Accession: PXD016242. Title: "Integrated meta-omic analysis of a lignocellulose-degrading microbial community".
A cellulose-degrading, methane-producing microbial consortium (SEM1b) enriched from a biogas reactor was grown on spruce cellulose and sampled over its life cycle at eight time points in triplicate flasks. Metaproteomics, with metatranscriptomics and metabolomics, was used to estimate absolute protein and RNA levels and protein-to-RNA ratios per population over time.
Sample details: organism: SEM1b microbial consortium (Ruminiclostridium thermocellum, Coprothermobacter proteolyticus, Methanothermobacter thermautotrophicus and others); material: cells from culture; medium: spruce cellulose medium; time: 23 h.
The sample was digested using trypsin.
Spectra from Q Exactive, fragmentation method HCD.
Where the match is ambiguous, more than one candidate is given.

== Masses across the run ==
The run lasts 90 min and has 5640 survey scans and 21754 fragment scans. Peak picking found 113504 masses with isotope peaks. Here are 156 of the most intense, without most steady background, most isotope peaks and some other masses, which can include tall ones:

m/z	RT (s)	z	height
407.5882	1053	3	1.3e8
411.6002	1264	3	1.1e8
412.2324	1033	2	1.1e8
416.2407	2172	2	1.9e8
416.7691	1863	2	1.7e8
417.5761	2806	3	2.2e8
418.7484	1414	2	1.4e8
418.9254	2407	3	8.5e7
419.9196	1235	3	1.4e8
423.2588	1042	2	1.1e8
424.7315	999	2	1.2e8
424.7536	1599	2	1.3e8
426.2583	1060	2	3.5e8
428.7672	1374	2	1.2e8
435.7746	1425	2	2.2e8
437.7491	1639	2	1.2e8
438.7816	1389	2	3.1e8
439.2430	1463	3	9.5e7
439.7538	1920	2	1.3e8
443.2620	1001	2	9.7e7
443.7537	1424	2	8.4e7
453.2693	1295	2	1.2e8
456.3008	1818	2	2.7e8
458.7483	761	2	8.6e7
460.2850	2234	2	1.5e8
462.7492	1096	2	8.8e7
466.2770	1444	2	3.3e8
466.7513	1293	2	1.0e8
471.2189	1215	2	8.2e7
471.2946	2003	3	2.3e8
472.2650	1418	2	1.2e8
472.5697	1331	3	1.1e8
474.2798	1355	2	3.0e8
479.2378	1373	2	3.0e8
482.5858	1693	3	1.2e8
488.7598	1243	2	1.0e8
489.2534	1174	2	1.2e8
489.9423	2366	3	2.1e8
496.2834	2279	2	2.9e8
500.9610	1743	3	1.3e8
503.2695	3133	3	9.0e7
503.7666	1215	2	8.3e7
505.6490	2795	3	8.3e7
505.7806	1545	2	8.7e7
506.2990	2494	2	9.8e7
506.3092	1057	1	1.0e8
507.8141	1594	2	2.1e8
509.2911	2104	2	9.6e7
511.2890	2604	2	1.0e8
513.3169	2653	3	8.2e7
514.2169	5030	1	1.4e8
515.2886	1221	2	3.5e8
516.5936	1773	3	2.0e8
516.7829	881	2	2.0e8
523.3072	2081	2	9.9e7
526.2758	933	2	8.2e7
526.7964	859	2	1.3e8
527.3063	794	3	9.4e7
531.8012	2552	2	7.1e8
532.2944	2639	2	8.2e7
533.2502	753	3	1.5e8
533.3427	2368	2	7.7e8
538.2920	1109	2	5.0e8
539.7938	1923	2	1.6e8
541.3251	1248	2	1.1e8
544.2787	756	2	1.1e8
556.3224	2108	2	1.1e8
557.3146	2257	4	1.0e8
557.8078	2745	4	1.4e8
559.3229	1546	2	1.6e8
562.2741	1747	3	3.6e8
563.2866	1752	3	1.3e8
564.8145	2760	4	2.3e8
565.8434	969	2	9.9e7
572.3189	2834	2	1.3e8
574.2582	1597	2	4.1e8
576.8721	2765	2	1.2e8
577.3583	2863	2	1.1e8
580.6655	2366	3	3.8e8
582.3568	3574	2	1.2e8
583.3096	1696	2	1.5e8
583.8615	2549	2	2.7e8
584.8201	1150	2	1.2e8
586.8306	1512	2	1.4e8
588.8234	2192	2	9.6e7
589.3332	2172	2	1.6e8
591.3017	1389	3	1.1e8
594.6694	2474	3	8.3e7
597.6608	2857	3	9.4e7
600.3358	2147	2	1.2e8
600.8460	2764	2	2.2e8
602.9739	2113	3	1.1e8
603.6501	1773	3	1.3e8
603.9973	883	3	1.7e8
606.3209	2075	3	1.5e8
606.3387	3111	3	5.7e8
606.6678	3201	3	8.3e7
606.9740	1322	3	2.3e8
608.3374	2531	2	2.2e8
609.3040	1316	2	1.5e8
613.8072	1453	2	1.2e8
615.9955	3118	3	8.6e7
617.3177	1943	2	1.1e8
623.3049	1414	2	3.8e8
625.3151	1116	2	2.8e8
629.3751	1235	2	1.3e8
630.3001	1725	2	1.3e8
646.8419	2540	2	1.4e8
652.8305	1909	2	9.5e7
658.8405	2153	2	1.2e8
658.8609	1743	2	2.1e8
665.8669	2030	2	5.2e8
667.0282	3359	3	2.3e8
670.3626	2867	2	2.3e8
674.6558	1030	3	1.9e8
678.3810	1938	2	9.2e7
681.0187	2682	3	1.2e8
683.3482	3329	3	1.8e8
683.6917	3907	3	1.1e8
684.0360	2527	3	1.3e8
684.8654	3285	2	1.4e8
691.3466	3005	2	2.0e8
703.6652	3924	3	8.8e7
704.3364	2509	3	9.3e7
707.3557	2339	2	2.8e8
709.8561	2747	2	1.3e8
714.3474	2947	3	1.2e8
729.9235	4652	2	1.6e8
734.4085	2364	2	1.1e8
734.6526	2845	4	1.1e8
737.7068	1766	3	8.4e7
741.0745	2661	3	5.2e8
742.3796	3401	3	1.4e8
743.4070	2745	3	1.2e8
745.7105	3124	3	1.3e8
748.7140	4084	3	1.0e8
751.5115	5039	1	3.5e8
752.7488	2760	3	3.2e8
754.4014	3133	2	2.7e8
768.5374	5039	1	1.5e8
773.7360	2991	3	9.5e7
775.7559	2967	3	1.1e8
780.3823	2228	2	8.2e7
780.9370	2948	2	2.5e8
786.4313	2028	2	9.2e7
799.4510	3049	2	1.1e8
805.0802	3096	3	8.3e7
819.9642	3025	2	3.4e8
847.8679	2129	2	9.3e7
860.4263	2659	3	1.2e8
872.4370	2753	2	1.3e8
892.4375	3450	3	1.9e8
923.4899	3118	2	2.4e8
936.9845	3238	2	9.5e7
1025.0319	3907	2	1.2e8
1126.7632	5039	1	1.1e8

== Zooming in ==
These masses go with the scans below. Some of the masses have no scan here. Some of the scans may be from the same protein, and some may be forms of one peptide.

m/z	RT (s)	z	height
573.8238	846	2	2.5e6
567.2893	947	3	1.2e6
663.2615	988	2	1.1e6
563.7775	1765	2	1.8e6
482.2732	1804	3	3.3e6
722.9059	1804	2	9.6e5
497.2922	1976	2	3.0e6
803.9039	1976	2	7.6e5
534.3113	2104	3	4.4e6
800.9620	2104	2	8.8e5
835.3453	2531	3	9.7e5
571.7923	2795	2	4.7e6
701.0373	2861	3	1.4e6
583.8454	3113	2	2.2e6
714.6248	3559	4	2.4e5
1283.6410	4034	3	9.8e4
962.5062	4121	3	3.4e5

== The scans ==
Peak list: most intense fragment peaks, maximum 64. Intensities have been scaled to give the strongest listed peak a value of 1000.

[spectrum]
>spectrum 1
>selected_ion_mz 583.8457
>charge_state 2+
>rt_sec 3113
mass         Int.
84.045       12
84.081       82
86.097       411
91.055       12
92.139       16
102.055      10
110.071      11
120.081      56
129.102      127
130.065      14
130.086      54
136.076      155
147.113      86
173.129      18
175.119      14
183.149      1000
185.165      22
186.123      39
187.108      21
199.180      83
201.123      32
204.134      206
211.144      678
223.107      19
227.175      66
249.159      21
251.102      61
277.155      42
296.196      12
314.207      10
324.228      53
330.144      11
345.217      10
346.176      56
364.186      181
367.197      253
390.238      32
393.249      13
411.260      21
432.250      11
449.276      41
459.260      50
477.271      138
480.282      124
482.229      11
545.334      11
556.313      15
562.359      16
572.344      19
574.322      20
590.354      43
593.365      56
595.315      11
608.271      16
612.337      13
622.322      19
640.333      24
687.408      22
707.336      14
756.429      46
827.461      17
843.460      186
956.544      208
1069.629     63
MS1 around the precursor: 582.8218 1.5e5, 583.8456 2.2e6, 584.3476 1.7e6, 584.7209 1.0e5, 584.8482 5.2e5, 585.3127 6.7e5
Assignments:
y1 +K: 147.113
y2 +G: 204.134
y3 +Y: 367.197
y4 +L: 480.282
y5 +L: 593.365
y6 +Y: 756.429
y7 +S: 843.460
y8 +I: 956.544
y9 +L: 1069.629
b2 +PL: 211.144
b3 +I: 324.228
b4 +S: 411.260
b5 +Y: 574.322
b6 +L: 687.408
y1-H2O: 129.102
y1-NH3: 130.086
y2-H2O: 186.123
y2-NH3: 187.108
b4-H2O: 393.249
b5-H2O: 556.313
a2: 183.149
internal-IS-CO: 173.129
internal-LI-CO: 199.180
internal-IS: 201.123
internal-SY-CO: 223.107
internal-LI: 227.175
internal-YL-CO: 249.159
internal-SY: 251.102
internal-YL: 277.155
internal-LIS-H2O: 296.196
internal-LIS: 314.207
internal-ISY-H2O: 346.176
internal-ISY: 364.186
internal-YLL: 390.238
internal-LISY: 477.271
Imm-K-NH3: 84.081
Imm-L/I: 86.097
Imm-Y: 136.076
Suggested sequence: PLISYLLYGK
Conf.: confident
Protein: FAD-dependent pyridine nucleotide-disulfide oxidoreductase (Cthe_0200, A3DBW2, Acetivibrio thermocellus)

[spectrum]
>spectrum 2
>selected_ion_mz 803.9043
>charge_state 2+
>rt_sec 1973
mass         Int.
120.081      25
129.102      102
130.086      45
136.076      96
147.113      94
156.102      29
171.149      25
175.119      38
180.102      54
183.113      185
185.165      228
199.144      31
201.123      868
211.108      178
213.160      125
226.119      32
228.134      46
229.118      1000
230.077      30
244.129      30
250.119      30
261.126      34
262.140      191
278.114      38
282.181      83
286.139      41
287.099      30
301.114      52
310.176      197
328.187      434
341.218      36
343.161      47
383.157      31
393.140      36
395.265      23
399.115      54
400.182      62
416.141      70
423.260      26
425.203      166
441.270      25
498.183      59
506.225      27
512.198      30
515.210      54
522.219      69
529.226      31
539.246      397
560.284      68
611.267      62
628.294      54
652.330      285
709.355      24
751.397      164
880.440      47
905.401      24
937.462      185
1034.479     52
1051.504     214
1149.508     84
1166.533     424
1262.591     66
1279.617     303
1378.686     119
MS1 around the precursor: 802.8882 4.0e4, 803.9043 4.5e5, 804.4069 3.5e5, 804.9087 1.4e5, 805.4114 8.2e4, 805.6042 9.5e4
Assignments:
y1 +K: 147.113
y2 +D: 262.140
y3 +Y: 425.203
y4 +N: 539.246
y5 +I: 652.330
y6 +V: 751.397
y7 +E: 880.440
y8 +G: 937.462
y9 +N: 1051.504
y10 +D: 1166.533
y11 +L: 1279.617
y12 +V: 1378.686
b2 +EV: 229.118
b3 +V: 328.187
b4 +L: 441.270
y1-H2O: 129.102
y1-NH3: 130.086
y2-H2O: 244.129
y4-NH3: 522.219
y9-NH3: 1034.479
y10-NH3: 1149.508
y11-NH3: 1262.591
b2-H2O: 211.108
b3-H2O: 310.176
b4-H2O: 423.260
b7-H2O: 709.355
a2: 201.123
internal-VV-CO: 171.149
internal-VL-CO: 185.165
internal-VV: 199.144
internal-VL: 213.160
internal-IN: 228.134
internal-DN: 230.077
internal-NY-CO: 250.119
internal-NY: 278.114
internal-GEV: 286.139
internal-DNG: 287.099
internal-NGE: 301.114
internal-LDN: 343.161
internal-NYD: 393.140
internal-LDNG: 400.182
internal-DNGE: 416.141
internal-INYD: 506.225
Imm-Y: 136.076
Suggested sequence: EVVLDNGEVINYDK
Conf.: confident
Protein: FAD-dependent pyridine nucleotide-disulfide oxidoreductase (Cthe_0200, A3DBW2, Acetivibrio thermocellus)

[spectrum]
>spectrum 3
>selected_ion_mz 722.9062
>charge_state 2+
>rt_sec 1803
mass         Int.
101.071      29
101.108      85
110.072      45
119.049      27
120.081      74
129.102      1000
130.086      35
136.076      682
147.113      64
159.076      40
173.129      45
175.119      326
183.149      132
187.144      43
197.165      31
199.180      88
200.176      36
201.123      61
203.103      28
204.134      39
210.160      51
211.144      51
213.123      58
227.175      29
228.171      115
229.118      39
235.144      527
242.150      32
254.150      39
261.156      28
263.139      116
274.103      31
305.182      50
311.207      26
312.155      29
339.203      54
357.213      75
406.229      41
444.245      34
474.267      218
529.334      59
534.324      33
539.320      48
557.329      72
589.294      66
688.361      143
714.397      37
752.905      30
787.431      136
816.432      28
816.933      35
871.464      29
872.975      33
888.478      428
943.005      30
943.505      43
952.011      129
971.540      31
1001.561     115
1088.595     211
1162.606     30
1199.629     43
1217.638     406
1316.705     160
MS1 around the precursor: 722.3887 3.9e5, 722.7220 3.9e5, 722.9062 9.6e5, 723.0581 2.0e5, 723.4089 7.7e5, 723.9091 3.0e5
Assignments:
y1 +R: 175.119
y4 +LAD: 474.267
y5 +D: 589.294
y6 +V: 688.361
y7 +V: 787.431
y8 +T: 888.478
y9 +I: 1001.561
y10 +S: 1088.595
y11 +E: 1217.638
y12 +V: 1316.705
b2 +KV: 228.171
b3 +E: 357.213
b4 +S: 444.245
b5 +I: 557.329
b9: 971.540
y11-H2O: 1199.629
b2-H2O: 210.160
b2-NH3: 211.144
b3-H2O: 339.203
b5-H2O: 539.320
a1: 101.108
a2: 200.176
a5: 529.334
prec-NH3²⁺: 714.397
internal-SI-CO: 173.129
internal-SI: 201.123
internal-VE: 229.118
Suggested sequence: KVESITVVDLADR
Conf.: confident
Protein: FAD-dependent pyridine nucleotide-disulfide oxidoreductase (Cthe_0200, A3DBW2, Acetivibrio thermocellus)

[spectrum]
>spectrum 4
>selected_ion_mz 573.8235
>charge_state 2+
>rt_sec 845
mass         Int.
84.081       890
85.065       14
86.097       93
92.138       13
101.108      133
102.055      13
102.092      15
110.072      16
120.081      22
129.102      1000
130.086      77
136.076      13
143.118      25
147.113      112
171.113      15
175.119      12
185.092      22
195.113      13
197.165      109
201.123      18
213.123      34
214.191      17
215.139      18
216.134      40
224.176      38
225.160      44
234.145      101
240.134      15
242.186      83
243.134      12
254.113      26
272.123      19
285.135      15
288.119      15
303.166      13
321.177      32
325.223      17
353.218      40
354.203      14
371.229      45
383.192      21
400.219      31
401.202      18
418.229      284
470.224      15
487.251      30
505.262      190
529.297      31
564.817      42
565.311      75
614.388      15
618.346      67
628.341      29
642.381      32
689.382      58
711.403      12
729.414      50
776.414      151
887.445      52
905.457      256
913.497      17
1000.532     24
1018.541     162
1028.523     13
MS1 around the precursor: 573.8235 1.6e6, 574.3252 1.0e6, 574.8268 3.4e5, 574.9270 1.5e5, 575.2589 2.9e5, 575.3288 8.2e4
Assignments:
y1 +K: 147.113
y2 +S: 234.145
y3 +S: 321.177
y4 +P: 418.229
y5 +S: 505.262
y6 +I: 618.346
y7 +A: 689.382
y8 +S: 776.414
y9 +E: 905.457
y10 +L: 1018.541
b2 +KL: 242.186
b3 +E: 371.229
b5 +SA: 529.297
b6 +I: 642.381
b7 +S: 729.414
b9 +PS: 913.497
b10 +S: 1000.532
y1-H2O: 129.102
y1-NH3: 130.086
y2-H2O: 216.134
y3-H2O: 303.166
y4-H2O: 400.219
y4-NH3: 401.202
y5-H2O: 487.251
y9-H2O: 887.445
b2-H2O: 224.176
b2-NH3: 225.160
b3-H2O: 353.218
b3-NH3: 354.203
b7-H2O: 711.403
a1: 101.108
a2: 214.191
a6: 614.388
prec-H2O²⁺: 564.817
prec-NH3²⁺: 565.311
internal-SP: 185.092
internal-IS: 201.123
internal-LE-CO: 215.139
internal-LE: 243.134
internal-SPS-H2O: 254.113
internal-SPS: 272.123
internal-ESA: 288.119
Imm-K-NH3: 84.081
Imm-L/I: 86.097
Imm-E: 102.055
Suggested sequence: KLESAISPSSK
Conf.: confident
Protein: FAD-dependent pyridine nucleotide-disulfide oxidoreductase (Cthe_0200, A3DBW2, Acetivibrio thermocellus)

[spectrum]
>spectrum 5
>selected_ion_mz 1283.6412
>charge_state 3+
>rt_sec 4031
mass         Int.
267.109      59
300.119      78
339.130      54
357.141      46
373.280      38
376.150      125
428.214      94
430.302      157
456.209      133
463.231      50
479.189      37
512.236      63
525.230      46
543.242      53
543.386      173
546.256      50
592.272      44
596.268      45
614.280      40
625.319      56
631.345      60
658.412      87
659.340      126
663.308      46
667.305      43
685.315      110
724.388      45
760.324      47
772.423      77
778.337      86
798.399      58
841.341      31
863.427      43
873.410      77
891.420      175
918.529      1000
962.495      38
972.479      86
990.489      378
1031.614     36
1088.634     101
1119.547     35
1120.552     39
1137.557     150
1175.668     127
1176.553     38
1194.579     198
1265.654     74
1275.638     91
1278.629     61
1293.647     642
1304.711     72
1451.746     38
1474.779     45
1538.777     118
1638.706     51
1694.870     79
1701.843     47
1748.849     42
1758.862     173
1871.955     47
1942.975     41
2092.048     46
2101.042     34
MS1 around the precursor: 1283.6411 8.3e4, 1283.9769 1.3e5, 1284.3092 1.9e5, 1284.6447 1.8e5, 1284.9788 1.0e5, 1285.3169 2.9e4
Assignments:
y3 +LIK: 373.280
y4 +G: 430.302
y5 +L: 543.386
y6 +D: 658.412
y8 +PY: 918.529
y9 +I: 1031.614
y10 +G: 1088.634
y11 +S: 1175.668
y12 +E: 1304.711
y13 +M[+15.9949]: 1451.746
y14 +S: 1538.777
y15 +Y: 1701.843
y16 +G: 1758.862
y17 +L: 1871.955
y18 +A: 1942.975
y20 +SA: 2101.042
y25²⁺: 1278.629
b2 +EH: 267.109
b4 +PV: 463.231
b5 +E: 592.272
b6 +A: 663.308
b7 +D: 778.337
b8 +L: 891.420
b9 +V: 990.489
b10 +F: 1137.557
b11 +G: 1194.579
b12 +V: 1293.647
b17: 1748.849
y14-CH4SO: 1474.779
y16-CH4SO: 1694.870
y22-NH3²⁺: 1120.552
b7-H2O: 760.324
b8-H2O: 873.410
b9-H2O: 972.479
b10-H2O: 1119.547
b12-H2O: 1275.638
a8: 863.427
a9: 962.495
a12: 1265.654
internal-PDS: 300.119
internal-PDSG: 357.141
internal-PYD: 376.150
internal-PDSGV: 456.209
internal-PVEAD: 512.236
internal-PDSGVS: 543.242
internal-PYDLG: 546.256
internal-PVEADL: 625.319
internal-PYDLGL: 659.340
Suggested sequence: EHPVEADLVFGVPDSGVSAALGYSM[+15.9949]ESGIPYDLGLIK
Conf.: confident
Protein: Amidophosphoribosyltransferase (purF, A3DEV2, Acetivibrio thermocellus)

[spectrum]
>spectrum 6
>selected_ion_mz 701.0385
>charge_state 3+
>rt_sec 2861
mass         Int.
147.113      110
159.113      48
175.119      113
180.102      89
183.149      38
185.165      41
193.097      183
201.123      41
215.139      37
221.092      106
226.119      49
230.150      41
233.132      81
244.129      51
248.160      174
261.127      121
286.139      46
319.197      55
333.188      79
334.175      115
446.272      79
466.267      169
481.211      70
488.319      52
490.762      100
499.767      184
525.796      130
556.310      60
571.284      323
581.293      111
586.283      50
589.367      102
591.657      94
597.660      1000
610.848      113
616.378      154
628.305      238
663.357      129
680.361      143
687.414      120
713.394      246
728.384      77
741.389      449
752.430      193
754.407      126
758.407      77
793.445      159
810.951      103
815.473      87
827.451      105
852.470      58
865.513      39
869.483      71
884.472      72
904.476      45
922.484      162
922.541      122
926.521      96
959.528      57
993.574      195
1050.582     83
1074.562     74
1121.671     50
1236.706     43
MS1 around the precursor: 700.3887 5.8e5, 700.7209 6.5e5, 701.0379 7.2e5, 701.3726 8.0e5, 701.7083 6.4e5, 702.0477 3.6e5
Assignments:
y1 +R: 175.119
y4 +SLI: 488.319
y5 +T: 589.367
y6 +Y: 752.430
y7 +I: 865.513
y8 +G: 922.541
y9 +A: 993.574
y10 +K: 1121.671
y11 +D: 1236.706
y14²⁺ +GDV: 754.407
y15²⁺ +I: 810.951
y16²⁺ +M[+15.9949]: 884.472
b2 +GY: 221.092
b3 +I: 334.175
b4 +M[+15.9949]: 481.211
y16-CH4SO²⁺: 852.470
a2: 193.097
internal-IGD: 286.139
Suggested sequence: GYIM[+15.9949]IGDVDKAGIYTSLIR
Conf.: confident
Protein: FAD-dependent pyridine nucleotide-disulfide oxidoreductase (Cthe_0200, A3DBW2, Acetivibrio thermocellus)
Probably co-isolated: KIEDIEVVVNGSGAAGIAVTR (3+), giving y4 446.272, y6 616.378, y7 687.414, b6 728.384, y9 815.473, b7 827.451, b8 926.521, y11 959.528

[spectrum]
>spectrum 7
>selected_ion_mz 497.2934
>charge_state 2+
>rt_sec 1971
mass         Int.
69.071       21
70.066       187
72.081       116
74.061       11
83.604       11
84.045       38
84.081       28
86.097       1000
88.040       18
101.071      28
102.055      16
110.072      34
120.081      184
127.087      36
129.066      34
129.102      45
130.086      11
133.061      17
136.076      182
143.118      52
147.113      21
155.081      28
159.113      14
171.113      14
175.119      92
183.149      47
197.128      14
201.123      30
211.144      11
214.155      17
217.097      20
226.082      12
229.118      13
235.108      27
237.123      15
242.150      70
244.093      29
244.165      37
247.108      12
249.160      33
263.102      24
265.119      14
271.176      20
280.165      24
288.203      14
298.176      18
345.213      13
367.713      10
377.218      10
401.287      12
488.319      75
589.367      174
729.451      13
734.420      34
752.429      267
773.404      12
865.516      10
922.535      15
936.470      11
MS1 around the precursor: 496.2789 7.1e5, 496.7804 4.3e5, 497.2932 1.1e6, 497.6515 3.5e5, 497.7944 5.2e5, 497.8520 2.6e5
Relative to scan 6, the neutral mass is about 1107.52 Da lighter. Shared peaks include scan 6's y1, y4, y5, y6, y7 and y8.
Assignments:
y1 +R: 175.119
y2 +I: 288.203
y3 +L: 401.287
y4 +S: 488.319
y5 +T: 589.367
y6 +Y: 752.429
y7 +I: 865.516
y8 +G: 922.535
b2 +AG: 129.066
b3 +I: 242.150
y2-NH3: 271.176
y6-H2O: 734.420
y6-H2O²⁺: 367.713
a2: 101.071
a3: 214.155
internal-GI-CO: 143.118
internal-GI: 171.113
internal-SL: 201.123
internal-YT-CO: 237.123
internal-YT-H2O: 247.108
internal-YT: 265.119
Imm-T: 74.061
Imm-L/I: 86.097
Imm-Y: 136.076
Suggested sequence: AGIYTSLIR
Conf.: confident
Protein: FAD-dependent pyridine nucleotide-disulfide oxidoreductase (Cthe_0200, A3DBW2, Acetivibrio thermocellus)

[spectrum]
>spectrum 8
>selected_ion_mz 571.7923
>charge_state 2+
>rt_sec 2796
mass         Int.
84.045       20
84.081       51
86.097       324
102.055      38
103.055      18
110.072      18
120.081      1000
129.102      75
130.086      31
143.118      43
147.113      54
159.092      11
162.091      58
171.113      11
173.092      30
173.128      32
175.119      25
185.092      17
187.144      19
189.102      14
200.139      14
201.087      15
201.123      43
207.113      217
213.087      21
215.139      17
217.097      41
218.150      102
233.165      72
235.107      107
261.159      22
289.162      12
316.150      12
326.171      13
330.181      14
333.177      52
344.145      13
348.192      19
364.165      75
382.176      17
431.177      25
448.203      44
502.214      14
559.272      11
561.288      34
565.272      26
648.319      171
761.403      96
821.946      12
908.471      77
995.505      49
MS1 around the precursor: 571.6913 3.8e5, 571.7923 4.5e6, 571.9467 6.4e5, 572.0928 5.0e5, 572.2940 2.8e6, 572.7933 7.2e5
Assignments:
y1 +K: 147.113
y2 +A: 218.150
y3 +D: 333.177
y4 +D: 448.203
y5 +L: 561.288
y6 +S: 648.319
y7 +L: 761.403
y8 +F: 908.471
y9 +S: 995.505
b2 +FS: 235.107
b3 +F: 382.176
y1-H2O: 129.102
y1-NH3: 130.086
y2-H2O: 200.139
y2-NH3: 201.123
y3-NH3: 316.150
y4-NH3: 431.177
b2-H2O: 217.097
b3-H2O: 364.165
a2: 207.113
internal-FL-CO: 233.165
internal-FL: 261.159
internal-SFL-H2O: 330.181
internal-LDD: 344.145
internal-SFL: 348.192
Imm-K-NH3: 84.081
Imm-L/I: 86.097
Imm-F: 120.081
Suggested sequence: FSFLSLDDAK
Conf.: confident
Protein: FAD-dependent pyridine nucleotide-disulfide oxidoreductase (Cthe_0200, A3DBW2, Acetivibrio thermocellus)

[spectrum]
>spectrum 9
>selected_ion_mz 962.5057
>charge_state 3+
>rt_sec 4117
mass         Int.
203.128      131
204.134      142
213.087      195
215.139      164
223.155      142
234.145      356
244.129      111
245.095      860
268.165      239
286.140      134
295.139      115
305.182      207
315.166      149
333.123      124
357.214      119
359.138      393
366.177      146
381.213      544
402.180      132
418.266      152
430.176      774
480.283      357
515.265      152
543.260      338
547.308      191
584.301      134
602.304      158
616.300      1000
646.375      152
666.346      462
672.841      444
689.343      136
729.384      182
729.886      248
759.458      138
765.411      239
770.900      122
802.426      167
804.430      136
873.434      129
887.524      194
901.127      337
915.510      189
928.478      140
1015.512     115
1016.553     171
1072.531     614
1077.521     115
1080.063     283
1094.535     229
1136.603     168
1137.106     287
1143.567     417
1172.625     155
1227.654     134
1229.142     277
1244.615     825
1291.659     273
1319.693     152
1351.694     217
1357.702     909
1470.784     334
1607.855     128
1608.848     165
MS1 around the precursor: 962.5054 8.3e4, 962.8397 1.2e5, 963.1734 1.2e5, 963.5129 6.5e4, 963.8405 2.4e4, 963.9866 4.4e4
Assignments:
y2 +SK: 234.145
y3 +F: 381.213
y4 +V: 480.283
y6 +GE: 666.346
y7 +V: 765.411
y8 +Y: 928.478
y9 +S: 1015.512
y10 +G: 1072.531
y11 +A: 1143.567
y12 +T: 1244.615
y13 +I: 1357.702
y14 +I: 1470.784
y15 +H: 1607.855
y15²⁺: 804.430
y20²⁺: 1080.063
y21²⁺ +I: 1136.603
y23²⁺ +NA: 1229.142
y25³⁺ +PM[+15.9949]: 901.127
b5: 543.260
a5: 515.265
internal-VGE: 286.140
internal-M[+15.9949]NA: 333.123
internal-PM[+15.9949]N: 359.138
internal-PM[+15.9949]NA: 430.176
y21²⁺ M+1: 1137.106
y15 M+1: 1608.848
Suggested sequence: AIPM[+15.9949]NAISFFGLHIITAGSYVGEVFSK
Conf.: confident
Protein: FAD-dependent pyridine nucleotide-disulfide oxidoreductase (Cthe_0200, A3DBW2, Acetivibrio thermocellus)

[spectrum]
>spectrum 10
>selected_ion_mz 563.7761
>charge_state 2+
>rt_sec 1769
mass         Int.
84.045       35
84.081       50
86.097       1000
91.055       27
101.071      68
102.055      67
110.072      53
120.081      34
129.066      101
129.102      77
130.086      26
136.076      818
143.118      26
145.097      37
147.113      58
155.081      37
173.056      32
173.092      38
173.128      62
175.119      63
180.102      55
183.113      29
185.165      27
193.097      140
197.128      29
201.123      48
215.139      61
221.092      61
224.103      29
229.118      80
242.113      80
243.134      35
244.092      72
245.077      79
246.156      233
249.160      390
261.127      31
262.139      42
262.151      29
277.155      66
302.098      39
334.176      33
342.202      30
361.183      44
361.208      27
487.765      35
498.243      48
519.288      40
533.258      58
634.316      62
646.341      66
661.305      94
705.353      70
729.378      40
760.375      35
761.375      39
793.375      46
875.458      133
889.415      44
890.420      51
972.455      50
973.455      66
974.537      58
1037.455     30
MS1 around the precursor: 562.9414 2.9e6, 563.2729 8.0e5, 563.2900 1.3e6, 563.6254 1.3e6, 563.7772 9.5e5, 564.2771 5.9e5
Compared with scan 6, the neutral mass is about 974.56 Da lighter. Shared peaks include that scan's b2 and b3. Moved by the same mass: scan 6's y10 to 147.113 (y1 here).
Assignments:
y1 +K: 147.113
y2 +D: 262.139
y3 +V: 361.208
y5 +GD: 533.258
y6 +I: 646.341
y7 +M[+15.9949]: 793.375
b2 +GY: 221.092
b3 +I: 334.176
y1-H2O: 129.102
y1-NH3: 130.086
y7-CH4SO: 729.378
a2: 193.097
internal-GD: 173.056
internal-IM[+15.9949]: 261.127
Imm-K-NH3: 84.081
Imm-L/I: 86.097
Imm-Y: 136.076
Suggested sequence: GYIM[+15.9949]IGDVDK
Conf.: confident
Protein: FAD-dependent pyridine nucleotide-disulfide oxidoreductase (Cthe_0200, A3DBW2, Acetivibrio thermocellus)
Probably co-isolated: YIATSIM[+15.9949]EVYHDAR (3+), giving y1 175.119, y2 246.156, b2 277.155, y3 361.183, y4 498.243, y5 661.305, y6 760.375, y7 889.415

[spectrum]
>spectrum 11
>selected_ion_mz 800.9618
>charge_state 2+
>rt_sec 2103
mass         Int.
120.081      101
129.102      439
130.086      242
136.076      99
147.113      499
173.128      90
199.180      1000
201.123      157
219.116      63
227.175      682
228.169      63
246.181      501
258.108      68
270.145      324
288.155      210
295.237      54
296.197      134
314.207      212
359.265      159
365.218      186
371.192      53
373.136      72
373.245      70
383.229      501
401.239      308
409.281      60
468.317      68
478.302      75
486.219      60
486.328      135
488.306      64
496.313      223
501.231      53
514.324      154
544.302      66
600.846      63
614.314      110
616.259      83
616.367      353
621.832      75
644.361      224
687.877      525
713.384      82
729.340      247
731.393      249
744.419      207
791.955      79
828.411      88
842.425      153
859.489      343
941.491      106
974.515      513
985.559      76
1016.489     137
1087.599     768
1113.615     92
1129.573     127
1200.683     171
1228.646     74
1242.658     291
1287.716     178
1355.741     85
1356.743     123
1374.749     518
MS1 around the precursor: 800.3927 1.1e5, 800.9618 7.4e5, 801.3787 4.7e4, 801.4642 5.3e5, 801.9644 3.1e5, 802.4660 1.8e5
Assignments:
y1 +K: 147.113
y2 +V: 246.181
y3 +I: 359.265
y4 +E: 488.306
y6 +GA: 616.367
y7 +D: 731.393
y8 +K: 859.489
y9 +D: 974.515
y10 +L: 1087.599
y10²⁺: 544.302
y11 +I: 1200.683
y11²⁺: 600.846
y12 +S: 1287.716
y12²⁺: 644.361
y13 +S: 1374.749
y13²⁺: 687.877
y14²⁺ +L: 744.419
b2 +IL: 227.175
b3 +S: 314.207
b4 +S: 401.239
b5 +I: 514.324
b9: 985.559
b11 +GA: 1113.615
b12 +E: 1242.658
b12²⁺: 621.832
b13 +I: 1355.741
y1-H2O: 129.102
y1-NH3: 130.086
y2-H2O: 228.169
y7-H2O: 713.384
y13-H2O: 1356.743
b3-H2O: 296.197
b4-H2O: 383.229
b5-H2O: 496.313
a2: 199.180
a4: 373.245
a5: 486.328
prec-H2O²⁺: 791.955
internal-LS-CO: 173.128
internal-LS: 201.123
internal-GAE: 258.108
internal-LSS-H2O: 270.145
internal-LSS: 288.155
internal-GAEI: 371.192
internal-DGAE: 373.136
Suggested sequence: ILSSILDKDGAEIVK
Conf.: confident
Protein: FAD-dependent pyridine nucleotide-disulfide oxidoreductase (Cthe_0200, A3DBW2, Acetivibrio thermocellus)

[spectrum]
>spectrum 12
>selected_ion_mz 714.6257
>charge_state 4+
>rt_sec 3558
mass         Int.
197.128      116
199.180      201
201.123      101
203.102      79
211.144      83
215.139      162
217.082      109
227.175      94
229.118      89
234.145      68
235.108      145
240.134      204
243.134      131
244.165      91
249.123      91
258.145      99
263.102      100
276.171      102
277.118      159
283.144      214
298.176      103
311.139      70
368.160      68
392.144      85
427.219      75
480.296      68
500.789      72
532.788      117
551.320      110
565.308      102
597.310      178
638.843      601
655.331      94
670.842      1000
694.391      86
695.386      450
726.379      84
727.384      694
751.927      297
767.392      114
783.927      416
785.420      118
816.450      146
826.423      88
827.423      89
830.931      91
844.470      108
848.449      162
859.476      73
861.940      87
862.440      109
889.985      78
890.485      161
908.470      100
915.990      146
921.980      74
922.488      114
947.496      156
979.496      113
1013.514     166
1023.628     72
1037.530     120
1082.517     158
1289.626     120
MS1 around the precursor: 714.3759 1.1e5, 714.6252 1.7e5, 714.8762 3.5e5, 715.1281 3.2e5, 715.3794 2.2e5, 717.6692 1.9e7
Assignments:
y8: 908.470
y9²⁺ +R: 532.788
y10²⁺ +E: 597.310
y11²⁺ +F: 670.842
y12²⁺ +I: 727.384
y13²⁺ +L: 783.927
y14²⁺ +E: 848.449
y15²⁺ +F: 921.980
y16²⁺ +D: 979.496
b2 +EK: 258.145
b9: 1013.514
b11 +FE: 1289.626
y8-CH4SO: 844.470
y9-CH4SO²⁺: 500.789
y10-CH4SO²⁺: 565.308
y11-CH4SO²⁺: 638.843
y12-CH4SO²⁺: 695.386
y13-CH4SO²⁺: 751.927
y14-CH4SO²⁺: 816.450
y15-CH4SO²⁺: 889.985
y16-CH4SO²⁺: 947.496
b2-H2O: 240.134
b5-H2O: 551.320
b7-H2O: 767.392
internal-PLS: 298.176
internal-DFE: 392.144
internal-PLSE: 427.219
internal-PLSEID: 655.331
y15-CH4SO²⁺ M+1: 890.485
y15²⁺ M+1: 922.488
Suggested sequence: EKTPLSEIDFELIFERPGLM[+15.9949]AFTR
Conf.: probable
Protein: FAD-dependent pyridine nucleotide-disulfide oxidoreductase (Cthe_0200, A3DBW2, Acetivibrio thermocellus)

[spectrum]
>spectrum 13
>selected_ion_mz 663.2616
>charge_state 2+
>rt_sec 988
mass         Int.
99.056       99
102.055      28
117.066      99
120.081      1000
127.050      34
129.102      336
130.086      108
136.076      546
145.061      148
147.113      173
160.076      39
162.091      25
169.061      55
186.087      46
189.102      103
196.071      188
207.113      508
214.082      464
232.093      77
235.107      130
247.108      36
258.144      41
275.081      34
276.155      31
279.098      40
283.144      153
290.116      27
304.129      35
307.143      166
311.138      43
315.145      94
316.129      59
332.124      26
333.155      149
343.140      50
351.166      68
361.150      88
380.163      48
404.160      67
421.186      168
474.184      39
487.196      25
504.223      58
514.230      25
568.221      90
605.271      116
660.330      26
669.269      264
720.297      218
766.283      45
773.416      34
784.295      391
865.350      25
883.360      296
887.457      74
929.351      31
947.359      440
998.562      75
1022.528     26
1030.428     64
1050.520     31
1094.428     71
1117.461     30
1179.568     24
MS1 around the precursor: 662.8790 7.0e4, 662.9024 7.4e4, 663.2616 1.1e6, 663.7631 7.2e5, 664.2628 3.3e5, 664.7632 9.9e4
Assignments:
y1 +K: 147.113
y2 +C[+57.0215]: 307.143
y3 +N: 421.186
y4 +M[+15.9949]: 568.221
y5 +T: 669.269
y6 +D: 784.295
y7 +Y: 947.359
y7²⁺: 474.184
y8 +F: 1094.428
b2 +GS: 145.061
b3 +S: 232.093
y1-H2O: 129.102
y1-NH3: 130.086
y2-NH3: 290.116
y3-NH3: 404.160
y4-CH4SO: 504.223
y5-CH4SO: 605.271
y6-CH4SO: 720.297
y6-H2O: 766.283
y7-CH4SO: 883.360
y7-H2O: 929.351
y8-CH4SO: 1030.428
y9-CH4SO: 1117.461
b2-H2O: 127.050
b3-H2O: 214.082
b4-H2O: 361.150
a2: 117.066
internal-SF-CO: 207.113
internal-SF: 235.107
internal-NC[+57.0215]: 275.081
internal-YD: 279.098
internal-FY-CO: 283.144
internal-FY: 311.138
Imm-F: 120.081
Imm-Y: 136.076
Suggested sequence: GSSFYDTM[+15.9949]NC[+57.0215]K
Conf.: confident
Protein: FAD-dependent pyridine nucleotide-disulfide oxidoreductase (Cthe_0200, A3DBW2, Acetivibrio thermocellus)
Probably co-isolated: TRDISSLNYEK (2+), giving y2 276.155, b6 660.330, b7 773.416, b8 887.457, b9 1050.520, b10 1179.568

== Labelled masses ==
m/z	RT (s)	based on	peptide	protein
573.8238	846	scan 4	KLESAISPSSK	FAD-dependent pyridine nucleotide-disulfide oxidoreductase (A3DBW2)
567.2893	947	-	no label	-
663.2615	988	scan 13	GSSFYDTM[+15.9949]NC[+57.0215]K	FAD-dependent pyridine nucleotide-disulfide oxidoreductase (A3DBW2)
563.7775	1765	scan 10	GYIM[+15.9949]IGDVDK	FAD-dependent pyridine nucleotide-disulfide oxidoreductase (A3DBW2)
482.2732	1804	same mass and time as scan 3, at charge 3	KVESITVVDLADR	FAD-dependent pyridine nucleotide-disulfide oxidoreductase (A3DBW2)
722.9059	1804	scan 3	KVESITVVDLADR	FAD-dependent pyridine nucleotide-disulfide oxidoreductase (A3DBW2)
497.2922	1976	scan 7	AGIYTSLIR	FAD-dependent pyridine nucleotide-disulfide oxidoreductase (A3DBW2)
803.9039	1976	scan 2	EVVLDNGEVINYDK	FAD-dependent pyridine nucleotide-disulfide oxidoreductase (A3DBW2)
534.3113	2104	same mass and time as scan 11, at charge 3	ILSSILDKDGAEIVK	FAD-dependent pyridine nucleotide-disulfide oxidoreductase (A3DBW2)
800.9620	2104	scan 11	ILSSILDKDGAEIVK	FAD-dependent pyridine nucleotide-disulfide oxidoreductase (A3DBW2)
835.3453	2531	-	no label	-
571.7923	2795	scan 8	FSFLSLDDAK	FAD-dependent pyridine nucleotide-disulfide oxidoreductase (A3DBW2)
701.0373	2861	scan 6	GYIM[+15.9949]IGDVDKAGIYTSLIR	FAD-dependent pyridine nucleotide-disulfide oxidoreductase (A3DBW2)
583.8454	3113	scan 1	PLISYLLYGK	FAD-dependent pyridine nucleotide-disulfide oxidoreductase (A3DBW2)
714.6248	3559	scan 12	EKTPLSEIDFELIFERPGLM[+15.9949]AFTR	FAD-dependent pyridine nucleotide-disulfide oxidoreductase (A3DBW2)
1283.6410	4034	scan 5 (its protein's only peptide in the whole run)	EHPVEADLVFGVPDSGVSAALGYSM[+15.9949]ESGIPYDLGLIK	purF (rests on one peptide)
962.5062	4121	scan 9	AIPM[+15.9949]NAISFFGLHIITAGSYVGEVFSK	FAD-dependent pyridine nucleotide-disulfide oxidoreductase (A3DBW2)

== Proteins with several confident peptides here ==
- Scans 1, 2, 3, 4, 6, 7, 8, 9, 10, 11, 12 and 13: 12 peptides of FAD-dependent pyridine nucleotide-disulfide oxidoreductase (Cthe_0200, A3DBW2, Acetivibrio thermocellus). These scans cover residues 42-51, 61-71, 87-100, 124-144, 164-191, 313-339 and 357-399 of its 411 residues.